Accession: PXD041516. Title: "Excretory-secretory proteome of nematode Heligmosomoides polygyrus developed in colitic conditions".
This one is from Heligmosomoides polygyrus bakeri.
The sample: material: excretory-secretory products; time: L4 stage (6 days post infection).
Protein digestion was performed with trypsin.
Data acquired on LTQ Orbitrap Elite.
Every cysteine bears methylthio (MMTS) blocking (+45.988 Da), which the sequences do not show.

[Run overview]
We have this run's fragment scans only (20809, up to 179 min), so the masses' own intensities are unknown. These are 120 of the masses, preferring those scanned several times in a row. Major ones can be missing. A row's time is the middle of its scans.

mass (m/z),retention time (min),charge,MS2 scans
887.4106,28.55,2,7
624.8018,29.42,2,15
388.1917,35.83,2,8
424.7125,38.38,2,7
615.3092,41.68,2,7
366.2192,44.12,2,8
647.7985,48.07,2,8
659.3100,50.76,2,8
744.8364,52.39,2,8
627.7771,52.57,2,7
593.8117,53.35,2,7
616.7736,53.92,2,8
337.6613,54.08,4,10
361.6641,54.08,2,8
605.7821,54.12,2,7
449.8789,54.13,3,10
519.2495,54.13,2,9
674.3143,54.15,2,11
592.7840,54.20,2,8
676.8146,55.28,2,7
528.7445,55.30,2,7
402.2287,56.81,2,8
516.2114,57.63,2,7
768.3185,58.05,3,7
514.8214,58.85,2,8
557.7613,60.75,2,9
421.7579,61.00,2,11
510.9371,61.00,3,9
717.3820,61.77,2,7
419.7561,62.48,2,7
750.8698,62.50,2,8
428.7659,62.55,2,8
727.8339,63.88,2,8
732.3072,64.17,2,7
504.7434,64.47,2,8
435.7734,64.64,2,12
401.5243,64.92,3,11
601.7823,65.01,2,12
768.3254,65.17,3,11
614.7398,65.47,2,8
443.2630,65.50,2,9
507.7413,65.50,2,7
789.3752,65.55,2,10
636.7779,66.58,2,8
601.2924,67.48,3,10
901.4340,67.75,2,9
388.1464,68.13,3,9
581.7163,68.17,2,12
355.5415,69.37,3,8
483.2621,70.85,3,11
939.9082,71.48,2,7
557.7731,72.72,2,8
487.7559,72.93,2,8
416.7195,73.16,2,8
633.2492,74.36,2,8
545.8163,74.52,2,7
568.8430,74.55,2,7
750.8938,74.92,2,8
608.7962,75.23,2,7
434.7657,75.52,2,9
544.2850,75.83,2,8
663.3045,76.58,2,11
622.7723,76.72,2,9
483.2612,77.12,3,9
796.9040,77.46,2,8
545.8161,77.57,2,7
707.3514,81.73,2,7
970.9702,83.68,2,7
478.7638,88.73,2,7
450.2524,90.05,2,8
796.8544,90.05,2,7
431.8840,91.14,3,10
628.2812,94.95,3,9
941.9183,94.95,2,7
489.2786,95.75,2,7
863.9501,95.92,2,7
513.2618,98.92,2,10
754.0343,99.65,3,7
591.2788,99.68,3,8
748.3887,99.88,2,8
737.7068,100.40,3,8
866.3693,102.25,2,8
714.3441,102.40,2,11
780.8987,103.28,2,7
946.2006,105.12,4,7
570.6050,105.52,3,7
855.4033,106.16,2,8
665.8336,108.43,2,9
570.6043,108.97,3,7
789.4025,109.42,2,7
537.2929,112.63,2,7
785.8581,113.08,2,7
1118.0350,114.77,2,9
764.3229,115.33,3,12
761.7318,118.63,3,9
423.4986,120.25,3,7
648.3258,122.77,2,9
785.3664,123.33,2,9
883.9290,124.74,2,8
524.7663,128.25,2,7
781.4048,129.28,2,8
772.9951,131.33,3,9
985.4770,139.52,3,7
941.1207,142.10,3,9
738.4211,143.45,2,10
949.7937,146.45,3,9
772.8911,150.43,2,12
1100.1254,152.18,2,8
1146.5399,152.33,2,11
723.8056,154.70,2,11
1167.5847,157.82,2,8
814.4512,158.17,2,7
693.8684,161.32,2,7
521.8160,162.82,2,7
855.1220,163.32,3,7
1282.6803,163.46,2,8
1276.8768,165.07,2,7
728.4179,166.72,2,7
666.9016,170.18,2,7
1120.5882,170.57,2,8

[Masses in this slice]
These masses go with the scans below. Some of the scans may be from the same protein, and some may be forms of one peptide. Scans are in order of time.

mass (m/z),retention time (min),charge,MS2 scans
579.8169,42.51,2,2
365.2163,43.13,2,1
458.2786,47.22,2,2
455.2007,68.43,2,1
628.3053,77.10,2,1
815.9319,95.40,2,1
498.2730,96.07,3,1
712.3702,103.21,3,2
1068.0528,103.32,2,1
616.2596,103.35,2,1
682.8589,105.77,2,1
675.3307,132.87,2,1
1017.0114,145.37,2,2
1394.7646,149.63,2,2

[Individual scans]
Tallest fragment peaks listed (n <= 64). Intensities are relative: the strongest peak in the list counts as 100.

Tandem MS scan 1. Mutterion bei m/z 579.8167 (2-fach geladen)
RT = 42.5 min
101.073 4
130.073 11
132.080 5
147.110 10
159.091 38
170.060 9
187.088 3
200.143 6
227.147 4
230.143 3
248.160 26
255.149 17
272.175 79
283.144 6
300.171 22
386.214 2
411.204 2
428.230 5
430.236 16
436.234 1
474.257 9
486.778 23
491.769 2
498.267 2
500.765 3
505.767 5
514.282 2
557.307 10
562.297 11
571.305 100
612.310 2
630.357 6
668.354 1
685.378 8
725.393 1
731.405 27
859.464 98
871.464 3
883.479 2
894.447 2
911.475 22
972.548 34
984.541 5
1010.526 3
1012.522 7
Match: WLQTRPETK
How sure: 99%
Annotated peaks: 147.110 is y1 | 248.160 is y2 | 474.257 is y4 | 630.357 is y5 | 731.405 is y6 | 859.464 is y7 | 430.236 is y7^2 | 972.548 is y8 | 486.778 is y8^2 | 300.171 is b2 | 428.230 is b3 | 685.378 is b5 | 911.475 is b7 | 1012.522 is b8 | 411.204 is b3-NH3 | 668.354 is b5-NH3 | 894.447 is b7-NH3 | 272.175 is a2 | 883.479 is a7 | 571.305 is precursor-NH3^2 | 386.214 is int(QTR) | 159.091 is Imm-W

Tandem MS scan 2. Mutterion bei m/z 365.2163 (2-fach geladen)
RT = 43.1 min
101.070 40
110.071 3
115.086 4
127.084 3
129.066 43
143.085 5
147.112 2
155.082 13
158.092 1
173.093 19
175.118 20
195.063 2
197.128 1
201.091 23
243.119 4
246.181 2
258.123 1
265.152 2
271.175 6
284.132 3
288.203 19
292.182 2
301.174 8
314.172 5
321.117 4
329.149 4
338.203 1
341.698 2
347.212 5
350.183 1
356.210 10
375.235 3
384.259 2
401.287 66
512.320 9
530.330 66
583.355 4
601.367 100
Match: GAAEIIR
How sure: 99%
Annotated peaks: 175.118 is y1 | 288.203 is y2 | 401.287 is y3 | 530.330 is y4 | 601.367 is y5 | 129.066 is b2 | 329.149 is b4 | 158.092 is y1-NH3 | 271.175 is y2-NH3 | 384.259 is y3-NH3 | 512.320 is y4-H2O | 583.355 is y5-H2O | 292.182 is y5-H2O^2 | 101.070 is a2 | 356.210 is precursor-H2O^2 | 314.172 is int(AEI)

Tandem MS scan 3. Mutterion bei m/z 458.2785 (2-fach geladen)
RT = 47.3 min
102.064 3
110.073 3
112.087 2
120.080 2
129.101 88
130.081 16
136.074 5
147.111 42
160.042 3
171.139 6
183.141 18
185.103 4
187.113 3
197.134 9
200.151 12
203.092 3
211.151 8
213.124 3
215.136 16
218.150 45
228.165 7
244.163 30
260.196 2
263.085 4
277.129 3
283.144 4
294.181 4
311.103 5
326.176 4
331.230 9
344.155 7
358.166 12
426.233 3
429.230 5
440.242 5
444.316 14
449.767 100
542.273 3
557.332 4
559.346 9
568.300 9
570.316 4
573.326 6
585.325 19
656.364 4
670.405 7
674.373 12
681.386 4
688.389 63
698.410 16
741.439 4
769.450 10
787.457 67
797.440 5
Match: KVEDLIAK
How sure: 99%
Annotated peaks: 147.111 is y1 | 218.150 is y2 | 331.230 is y3 | 444.316 is y4 | 559.346 is y5 | 688.389 is y6 | 787.457 is y7 | 585.325 is b5 | 698.410 is b6 | 769.450 is b7 | 129.101 is y1-H2O | 568.300 is b5-NH3 | 681.386 is b6-NH3 | 557.332 is a5 | 449.767 is precursor-NH3^2

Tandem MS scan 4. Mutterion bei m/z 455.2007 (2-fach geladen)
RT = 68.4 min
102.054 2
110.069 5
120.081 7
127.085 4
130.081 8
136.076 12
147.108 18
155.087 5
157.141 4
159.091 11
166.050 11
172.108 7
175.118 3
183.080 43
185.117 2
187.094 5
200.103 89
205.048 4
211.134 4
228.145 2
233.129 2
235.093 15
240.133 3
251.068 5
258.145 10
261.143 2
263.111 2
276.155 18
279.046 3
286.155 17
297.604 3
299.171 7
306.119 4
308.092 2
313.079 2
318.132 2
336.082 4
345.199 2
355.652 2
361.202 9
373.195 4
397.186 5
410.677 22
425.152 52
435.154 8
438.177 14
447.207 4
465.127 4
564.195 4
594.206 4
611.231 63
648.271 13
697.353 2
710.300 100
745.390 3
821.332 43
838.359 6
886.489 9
Match: AQVWCEK
How sure: 99%
Annotated peaks: 276.155 is y2 | 425.152 is y3 | 611.231 is y4 | 306.119 is y4^2 | 710.300 is y5 | 355.652 is y5^2 | 838.359 is y6 | 200.103 is b2 | 299.171 is b3 | 258.145 is y2-H2O | 594.206 is y4-NH3 | 297.604 is y4-NH3^2 | 821.332 is y6-NH3 | 410.677 is y6-H2O^2 | 172.108 is a2 | 279.046 is int(CE) | 286.155 is int(VW) | 336.082 is int(WC) | 435.154 is int(VWC) | 465.127 is int(WCE) | 564.195 is int(VWCE) | 102.054 is Imm-E | 159.091 is Imm-W

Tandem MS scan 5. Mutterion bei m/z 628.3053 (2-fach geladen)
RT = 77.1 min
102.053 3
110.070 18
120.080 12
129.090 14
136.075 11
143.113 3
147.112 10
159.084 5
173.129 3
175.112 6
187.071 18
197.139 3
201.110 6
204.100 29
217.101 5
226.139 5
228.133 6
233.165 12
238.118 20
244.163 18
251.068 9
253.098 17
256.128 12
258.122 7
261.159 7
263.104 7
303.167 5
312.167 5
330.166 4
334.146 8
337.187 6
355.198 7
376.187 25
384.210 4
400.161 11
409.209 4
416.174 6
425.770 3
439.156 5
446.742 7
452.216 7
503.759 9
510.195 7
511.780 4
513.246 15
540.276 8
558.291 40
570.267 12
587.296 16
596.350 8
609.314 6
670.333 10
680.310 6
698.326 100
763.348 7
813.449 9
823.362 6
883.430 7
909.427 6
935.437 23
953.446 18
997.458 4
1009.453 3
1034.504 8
Match: HDFLGQPGTVNA
How sure: 99%
Annotated peaks: 204.100 is y2 | 303.167 is y3 | 558.291 is y6 | 400.161 is b3 | 513.246 is b4 | 570.267 is b5 | 698.326 is b6 | 953.446 is b9 | 187.071 is y2-NH3 | 540.276 is y6-H2O | 680.310 is b6-H2O | 935.437 is b9-H2O | 1034.504 is b10-H2O | 670.333 is a6 | 233.165 is int(FL-CO) | 238.118 is int(PGT-H2O) | 256.128 is int(PGT) | 261.159 is int(FL) | 263.104 is int(DF) | 355.198 is int(PGTV) | 376.187 is int(DFL) | 110.070 is Imm-H | 120.080 is Imm-F

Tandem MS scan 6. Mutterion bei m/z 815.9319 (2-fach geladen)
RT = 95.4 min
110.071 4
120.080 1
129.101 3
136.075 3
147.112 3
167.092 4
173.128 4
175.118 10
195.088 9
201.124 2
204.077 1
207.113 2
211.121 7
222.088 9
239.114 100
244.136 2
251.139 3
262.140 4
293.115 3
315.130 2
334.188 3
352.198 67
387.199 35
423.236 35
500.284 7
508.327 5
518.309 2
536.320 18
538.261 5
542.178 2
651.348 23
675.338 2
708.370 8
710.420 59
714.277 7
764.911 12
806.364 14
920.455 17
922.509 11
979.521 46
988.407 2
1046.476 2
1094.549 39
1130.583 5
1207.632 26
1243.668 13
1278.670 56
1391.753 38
Match: THIALDGPDPLLPDR isolated at M+1
How sure: 99%
Annotated peaks: 175.118 is y1 | 387.199 is y3 | 500.284 is y4 | 710.420 is y6 | 922.509 is y8 | 979.521 is y9 | 1094.549 is y10 | 1207.632 is y11 | 1278.670 is y12 | 1391.753 is y13 | 764.911 is y14^2 | 239.114 is b2 | 352.198 is b3 | 423.236 is b4 | 536.320 is b5 | 651.348 is b6 | 708.370 is b7 | 920.455 is b9 | 1130.583 is b11 | 1243.668 is b12 | 334.188 is b3-H2O | 518.309 is b5-H2O | 211.121 is a2 | 508.327 is a5 | 110.071 is Imm-H

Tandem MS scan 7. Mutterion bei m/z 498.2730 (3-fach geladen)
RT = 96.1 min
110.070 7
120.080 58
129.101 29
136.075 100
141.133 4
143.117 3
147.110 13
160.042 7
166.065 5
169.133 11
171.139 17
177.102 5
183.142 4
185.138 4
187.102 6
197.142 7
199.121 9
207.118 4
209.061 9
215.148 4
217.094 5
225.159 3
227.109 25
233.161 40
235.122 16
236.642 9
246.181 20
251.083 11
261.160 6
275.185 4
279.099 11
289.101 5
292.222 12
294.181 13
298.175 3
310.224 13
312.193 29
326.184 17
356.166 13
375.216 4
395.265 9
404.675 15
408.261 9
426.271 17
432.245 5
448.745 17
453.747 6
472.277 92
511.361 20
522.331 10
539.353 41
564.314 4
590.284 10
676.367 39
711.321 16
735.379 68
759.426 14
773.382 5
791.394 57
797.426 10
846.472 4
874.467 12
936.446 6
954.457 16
Match: KVPTLYDGFPEVK
How sure: 99%
Annotated peaks: 246.181 is y2 | 472.277 is y4 | 236.642 is y4^2 | 676.367 is y6 | 791.394 is y7 | 954.457 is y8 | 426.271 is b4 | 539.353 is b5 | 874.467 is b8 | 129.101 is y1-H2O | 773.382 is y7-H2O | 936.446 is y8-H2O | 408.261 is b4-H2O | 522.331 is b5-NH3 | 511.361 is a5 | 846.472 is a8 | 279.099 is int(YD) | 294.181 is int(PTL-H2O) | 298.175 is int(VPT) | 312.193 is int(PTL) | 590.284 is int(PTLYD) | 120.080 is Imm-F | 136.075 is Imm-Y

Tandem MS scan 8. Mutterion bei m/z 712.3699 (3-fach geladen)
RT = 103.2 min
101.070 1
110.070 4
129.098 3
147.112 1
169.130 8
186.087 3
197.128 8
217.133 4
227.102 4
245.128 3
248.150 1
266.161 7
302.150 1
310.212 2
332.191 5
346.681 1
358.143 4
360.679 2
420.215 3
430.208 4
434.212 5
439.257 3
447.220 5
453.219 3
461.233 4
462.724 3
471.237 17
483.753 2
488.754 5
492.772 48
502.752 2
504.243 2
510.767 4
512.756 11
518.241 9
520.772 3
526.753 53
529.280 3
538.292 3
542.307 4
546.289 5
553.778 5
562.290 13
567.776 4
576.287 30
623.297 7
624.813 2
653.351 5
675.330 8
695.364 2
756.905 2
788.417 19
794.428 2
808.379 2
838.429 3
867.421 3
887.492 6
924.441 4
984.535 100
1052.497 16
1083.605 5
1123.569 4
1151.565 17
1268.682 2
Match: HKPEMPFGQVPVLEVDGQK
How sure: 99%
Annotated peaks: 147.112 is y1 | 332.191 is y3 | 447.220 is y4 | 546.289 is y5 | 675.330 is y6 | 788.417 is y7 | 887.492 is y8 | 984.535 is y9 | 492.772 is y9^2 | 1083.605 is y10 | 542.307 is y10^2 | 1268.682 is y12 | 756.905 is y14^2 | 266.161 is b2 | 623.297 is b5 | 360.679 is b6^2 | 867.421 is b7 | 434.212 is b7^2 | 924.441 is b8 | 462.724 is b8^2 | 1052.497 is b9 | 526.753 is b9^2 | 1151.565 is b10 | 576.287 is b10^2 | 624.813 is b11^2 | 248.150 is b2-H2O | 518.241 is b9-NH3^2 | 567.776 is b10-NH3^2 | 1123.569 is a10 | 186.087 is int(GQ) | 197.128 is int(VP) | 217.133 is int(PF-CO) | 227.102 is int(PE) | 245.128 is int(PF) | 302.150 is int(PFG) | 310.212 is int(PVL) | 358.143 is int(PEM) | 430.208 is int(PFGQ) | 439.257 is int(PVLE) | 529.280 is int(PFGQV) | 653.351 is int(PVLEVD) | 101.070 is Imm-Q | 110.070 is Imm-H

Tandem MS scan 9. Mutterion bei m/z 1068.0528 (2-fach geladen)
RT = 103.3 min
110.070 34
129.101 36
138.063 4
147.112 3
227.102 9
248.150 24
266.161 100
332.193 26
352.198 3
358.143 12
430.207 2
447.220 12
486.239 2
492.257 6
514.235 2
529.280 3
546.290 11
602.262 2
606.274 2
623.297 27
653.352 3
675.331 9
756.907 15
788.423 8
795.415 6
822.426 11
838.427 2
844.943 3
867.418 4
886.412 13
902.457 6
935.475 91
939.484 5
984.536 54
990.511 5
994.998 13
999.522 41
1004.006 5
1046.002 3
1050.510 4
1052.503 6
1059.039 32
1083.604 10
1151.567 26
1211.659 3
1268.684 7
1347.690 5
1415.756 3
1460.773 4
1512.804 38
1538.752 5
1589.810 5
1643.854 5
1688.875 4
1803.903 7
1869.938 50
Same neutral mass as scan 8, in a different charge state and at about the same time. Shared peaks include scan 8's y3, y4, y5, y6, y9, y10, y12 and y14^2.
Match: HKPEMPFGQVPVLEVDGQK
How sure: 99%
Annotated peaks: 147.112 is y1 | 332.193 is y3 | 447.220 is y4 | 546.290 is y5 | 675.331 is y6 | 984.536 is y9 | 1083.604 is y10 | 1211.659 is y11 | 1268.684 is y12 | 1415.756 is y13 | 1512.804 is y14 | 756.907 is y14^2 | 1643.854 is y15 | 822.426 is y15^2 | 1869.938 is y17 | 935.475 is y17^2 | 999.522 is y18^2 | 266.161 is b2 | 492.257 is b4 | 623.297 is b5 | 867.418 is b7 | 1052.503 is b9 | 1151.567 is b10 | 1347.690 is b12 | 1460.773 is b13 | 1589.810 is b14 | 795.415 is b14^2 | 1688.875 is b15 | 844.943 is b15^2 | 1803.903 is b16 | 902.457 is b16^2 | 994.998 is b18^2 | 129.101 is y1-H2O | 990.511 is y18-H2O^2 | 248.150 is b2-H2O | 606.274 is b5-NH3 | 1059.039 is precursor-H2O^2 | 227.102 is int(PE) | 358.143 is int(PEM) | 430.207 is int(PFGQ) | 486.239 is int(KPEM) | 529.280 is int(PFGQV) | 602.262 is int(PEMPF) | 653.352 is int(PVLEVD) | 110.070 is Imm-H

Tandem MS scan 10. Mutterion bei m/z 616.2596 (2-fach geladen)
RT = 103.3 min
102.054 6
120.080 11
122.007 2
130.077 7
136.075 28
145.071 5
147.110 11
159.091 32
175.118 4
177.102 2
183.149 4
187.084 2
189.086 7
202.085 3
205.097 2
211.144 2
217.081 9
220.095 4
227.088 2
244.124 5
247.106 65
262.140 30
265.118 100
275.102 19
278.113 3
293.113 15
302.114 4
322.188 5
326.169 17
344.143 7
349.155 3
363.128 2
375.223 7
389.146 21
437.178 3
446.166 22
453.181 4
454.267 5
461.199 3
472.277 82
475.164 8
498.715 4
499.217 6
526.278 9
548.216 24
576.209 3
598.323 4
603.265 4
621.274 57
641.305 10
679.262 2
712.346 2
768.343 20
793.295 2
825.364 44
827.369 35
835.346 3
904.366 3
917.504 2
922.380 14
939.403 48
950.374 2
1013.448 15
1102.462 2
Match: EYNGFCPLDK
How sure: 99%
Annotated peaks: 147.110 is y1 | 262.140 is y2 | 375.223 is y3 | 472.277 is y4 | 621.274 is y5 | 768.343 is y6 | 825.364 is y7 | 939.403 is y8 | 1102.462 is y9 | 293.113 is b2 | 454.267 is y4-H2O | 603.265 is y5-H2O | 922.380 is y8-NH3 | 461.199 is y8-H2O^2 | 275.102 is b2-H2O | 389.146 is b3-H2O | 446.166 is b4-H2O | 102.054 is a1 | 265.118 is a2 | 177.102 is int(GF-CO) | 183.149 is int(PL-CO) | 205.097 is int(GF) | 211.144 is int(PL) | 278.113 is int(YN) | 326.169 is int(PLD) | 475.164 is int(CPLD) | 120.080 is Imm-F | 136.075 is Imm-Y

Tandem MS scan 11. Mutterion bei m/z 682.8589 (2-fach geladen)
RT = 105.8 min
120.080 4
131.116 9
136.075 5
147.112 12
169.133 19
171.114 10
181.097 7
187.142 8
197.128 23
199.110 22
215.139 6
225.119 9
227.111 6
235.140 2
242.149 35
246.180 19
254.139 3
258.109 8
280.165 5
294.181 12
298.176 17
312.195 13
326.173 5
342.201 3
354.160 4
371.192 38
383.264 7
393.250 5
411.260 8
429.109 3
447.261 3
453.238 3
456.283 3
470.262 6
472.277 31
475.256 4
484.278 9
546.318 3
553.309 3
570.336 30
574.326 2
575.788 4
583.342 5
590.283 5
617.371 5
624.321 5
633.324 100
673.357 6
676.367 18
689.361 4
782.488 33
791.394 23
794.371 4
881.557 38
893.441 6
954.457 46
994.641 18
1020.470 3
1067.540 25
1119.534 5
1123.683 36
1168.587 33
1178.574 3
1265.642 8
Compared with scan 7, the neutral mass is about 128.09 Da lighter. Shared peaks include that scan's y2, y4, y6, y7 and y8. Shifted by that mass: that scan's b4 to 298.176 (b3 here), b5 to 411.260 (b4 here).
Match: VPTLYDGFPEVK
How sure: 99%
Annotated peaks: 147.112 is y1 | 246.180 is y2 | 472.277 is y4 | 676.367 is y6 | 791.394 is y7 | 954.457 is y8 | 1067.540 is y9 | 1168.587 is y10 | 1265.642 is y11 | 633.324 is y11^2 | 197.128 is b2 | 298.176 is b3 | 411.260 is b4 | 574.326 is b5 | 893.441 is b8 | 1119.534 is b10 | 575.788 is y10-H2O^2 | 624.321 is y11-H2O^2 | 280.165 is b3-H2O | 393.250 is b4-H2O | 169.133 is a2 | 383.264 is a4 | 171.114 is int(PT-CO) | 181.097 is int(PT-H2O) | 199.110 is int(PT) | 215.139 is int(TL) | 326.173 is int(PEV) | 475.256 is int(PTLY) | 590.283 is int(PTLYD) | 120.080 is Imm-F | 136.075 is Imm-Y

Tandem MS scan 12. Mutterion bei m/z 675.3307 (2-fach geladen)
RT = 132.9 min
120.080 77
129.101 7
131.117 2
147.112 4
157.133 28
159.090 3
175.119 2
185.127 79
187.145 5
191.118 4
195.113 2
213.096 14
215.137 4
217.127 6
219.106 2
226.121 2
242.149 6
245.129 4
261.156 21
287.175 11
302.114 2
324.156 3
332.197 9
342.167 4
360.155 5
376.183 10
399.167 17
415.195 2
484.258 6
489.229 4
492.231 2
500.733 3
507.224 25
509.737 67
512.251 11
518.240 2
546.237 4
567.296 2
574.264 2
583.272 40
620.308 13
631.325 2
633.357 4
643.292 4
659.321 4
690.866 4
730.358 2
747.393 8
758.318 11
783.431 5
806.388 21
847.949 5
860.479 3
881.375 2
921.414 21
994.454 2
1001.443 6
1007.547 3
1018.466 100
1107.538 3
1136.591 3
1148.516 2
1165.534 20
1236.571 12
Match: IAFPDWIMDNK
How sure: 99%
Annotated peaks: 147.112 is y1 | 261.156 is y2 | 376.183 is y3 | 507.224 is y4 | 620.308 is y5 | 806.388 is y6 | 921.414 is y7 | 1018.466 is y8 | 509.737 is y8^2 | 1165.534 is y9 | 583.272 is y9^2 | 1236.571 is y10 | 185.127 is b2 | 332.197 is b3 | 730.358 is b6 | 129.101 is y1-H2O | 1001.443 is y8-NH3 | 500.733 is y8-H2O^2 | 1148.516 is y9-NH3 | 574.264 is y9-H2O^2 | 157.133 is a2 | 245.129 is int(FP) | 302.114 is int(DW) | 360.155 is int(FPD) | 399.167 is int(PDW) | 415.195 is int(DWI) | 512.251 is int(PDWI) | 546.237 is int(FPDW) | 643.292 is int(PDWIM) | 758.318 is int(PDWIMD) | 120.080 is Imm-F | 159.090 is Imm-W

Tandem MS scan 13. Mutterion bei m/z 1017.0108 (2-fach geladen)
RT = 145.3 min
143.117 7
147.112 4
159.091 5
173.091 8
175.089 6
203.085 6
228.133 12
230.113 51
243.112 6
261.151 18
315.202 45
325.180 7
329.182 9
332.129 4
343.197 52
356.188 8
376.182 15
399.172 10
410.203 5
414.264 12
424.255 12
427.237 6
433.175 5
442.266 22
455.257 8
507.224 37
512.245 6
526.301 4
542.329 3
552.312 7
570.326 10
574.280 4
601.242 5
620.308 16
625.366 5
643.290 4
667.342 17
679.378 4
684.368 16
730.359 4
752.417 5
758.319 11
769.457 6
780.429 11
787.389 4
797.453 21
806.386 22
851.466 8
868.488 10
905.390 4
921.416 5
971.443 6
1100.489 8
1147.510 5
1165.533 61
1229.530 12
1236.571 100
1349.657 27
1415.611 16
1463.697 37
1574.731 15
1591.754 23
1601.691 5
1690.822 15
Compared with scan 12, the neutral mass is about 683.36 Da heavier. Recurring here: that scan's y1, y3, y4, y5, y6, y7, y9 and y10. Moved by the same mass: that scan's b2 to 868.488 (b9 here).
Match: TAGIVQNIAFPDWIMDNK
How sure: 98%
Annotated peaks: 147.112 is y1 | 376.182 is y3 | 507.224 is y4 | 620.308 is y5 | 806.386 is y6 | 921.416 is y7 | 1165.533 is y9 | 1236.571 is y10 | 1349.657 is y11 | 1463.697 is y12 | 1591.754 is y13 | 1690.822 is y14 | 173.091 is b2 | 230.113 is b3 | 343.197 is b4 | 442.266 is b5 | 570.326 is b6 | 684.368 is b7 | 797.453 is b8 | 868.488 is b9 | 1574.731 is y13-NH3 | 424.255 is b5-H2O | 552.312 is b6-H2O | 667.342 is b7-NH3 | 780.429 is b8-NH3 | 851.466 is b9-NH3 | 315.202 is a4 | 542.329 is a6 | 769.457 is a8 | 228.133 is int(VQ) | 643.290 is int(PDWIM) | 758.319 is int(PDWIMD) | 159.091 is Imm-W

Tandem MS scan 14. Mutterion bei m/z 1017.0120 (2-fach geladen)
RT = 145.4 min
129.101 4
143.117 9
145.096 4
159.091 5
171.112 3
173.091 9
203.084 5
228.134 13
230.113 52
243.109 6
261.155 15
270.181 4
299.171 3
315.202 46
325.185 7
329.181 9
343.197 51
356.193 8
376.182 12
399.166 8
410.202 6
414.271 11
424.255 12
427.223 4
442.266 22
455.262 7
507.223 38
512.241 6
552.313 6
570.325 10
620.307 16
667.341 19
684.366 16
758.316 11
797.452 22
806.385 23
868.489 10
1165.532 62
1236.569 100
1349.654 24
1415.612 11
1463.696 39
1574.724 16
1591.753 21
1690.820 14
The same precursor as scan 13 and at about the same time. Shared peaks include scan 13's y5, y6, y9, y10, y11, y12, y13 and y14.
Match: TAGIVQNIAFPDWIMDNK
How sure: 99%
Annotated peaks: 261.155 is y2 | 376.182 is y3 | 507.223 is y4 | 620.307 is y5 | 806.385 is y6 | 1165.532 is y9 | 1236.569 is y10 | 1349.654 is y11 | 1463.696 is y12 | 1591.753 is y13 | 1690.820 is y14 | 173.091 is b2 | 230.113 is b3 | 343.197 is b4 | 442.266 is b5 | 570.325 is b6 | 684.366 is b7 | 797.452 is b8 | 868.489 is b9 | 129.101 is y1-H2O | 1574.724 is y13-NH3 | 325.185 is b4-H2O | 424.255 is b5-H2O | 552.313 is b6-H2O | 667.341 is b7-NH3 | 145.096 is a2 | 315.202 is a4 | 414.271 is a5 | 143.117 is int(GI-CO) | 171.112 is int(GI) | 228.134 is int(VQ) | 243.109 is int(QN) | 270.181 is int(GIV) | 299.171 is int(NIA) | 356.193 is int(QNI) | 399.166 is int(PDW) | 455.262 is int(IVQN) | 758.316 is int(PDWIMD) | 159.091 is Imm-W

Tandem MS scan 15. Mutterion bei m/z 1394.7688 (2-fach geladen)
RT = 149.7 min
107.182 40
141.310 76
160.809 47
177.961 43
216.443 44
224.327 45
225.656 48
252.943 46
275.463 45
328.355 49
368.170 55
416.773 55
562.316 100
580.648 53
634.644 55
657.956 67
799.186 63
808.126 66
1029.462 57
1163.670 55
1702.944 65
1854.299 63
Match: no confident match

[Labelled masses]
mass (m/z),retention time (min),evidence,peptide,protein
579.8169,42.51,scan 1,WLQTRPETK,glutathione transferase (A0A183FRS1)
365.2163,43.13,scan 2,GAAEIIR,glutathione transferase (A0A183FRS1)
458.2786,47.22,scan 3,KVEDLIAK,Peptidase family M13 (A0A3P7WLY7)
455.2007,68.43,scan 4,AQVWCEK,Peptidase family M13 (A0A3P7WLY7)
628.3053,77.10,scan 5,HDFLGQPGTVNA,Peptidase family M13 (A0A3P7WLY7)
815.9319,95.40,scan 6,THIALDGPDPLLPDR isolated at M+1,Peptidase family M13 (A0A3P7WLY7)
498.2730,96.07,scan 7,KVPTLYDGFPEVK,glutathione transferase (A0A183FRS1)
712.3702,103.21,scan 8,HKPEMPFGQVPVLEVDGQK,glutathione transferase (A0A183FRS1)
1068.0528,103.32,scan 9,HKPEMPFGQVPVLEVDGQK,glutathione transferase (A0A183FRS1)
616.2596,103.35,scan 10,EYNGFCPLDK,Peptidase family M13 (A0A3P7WLY7)
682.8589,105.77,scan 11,VPTLYDGFPEVK,glutathione transferase (A0A183FRS1)
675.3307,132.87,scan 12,IAFPDWIMDNK,Peptidase family M13 (A0A3P7WLY7)
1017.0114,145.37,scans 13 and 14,TAGIVQNIAFPDWIMDNK,Peptidase family M13 (A0A3P7WLY7)
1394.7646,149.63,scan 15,unknown,-

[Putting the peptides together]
- Scans 1, 2, 7, 8, 9 and 11: 5 peptides of glutathione transferase (HPBE_LOCUS10559, A0A183FRS1). These scans cover residues 13-19, 42-60, 169-181 and 196-204 of its 205 residues.
- Scans 3, 4, 5, 6, 10, 12, 13 and 14: 7 peptides of Peptidase family M13 (HPBE_LOCUS53, A0A3P7WLY7). These scans cover residues 107-114, 246-263, 308-319, 408-417, 450-464 and 480-486 of its 546 residues.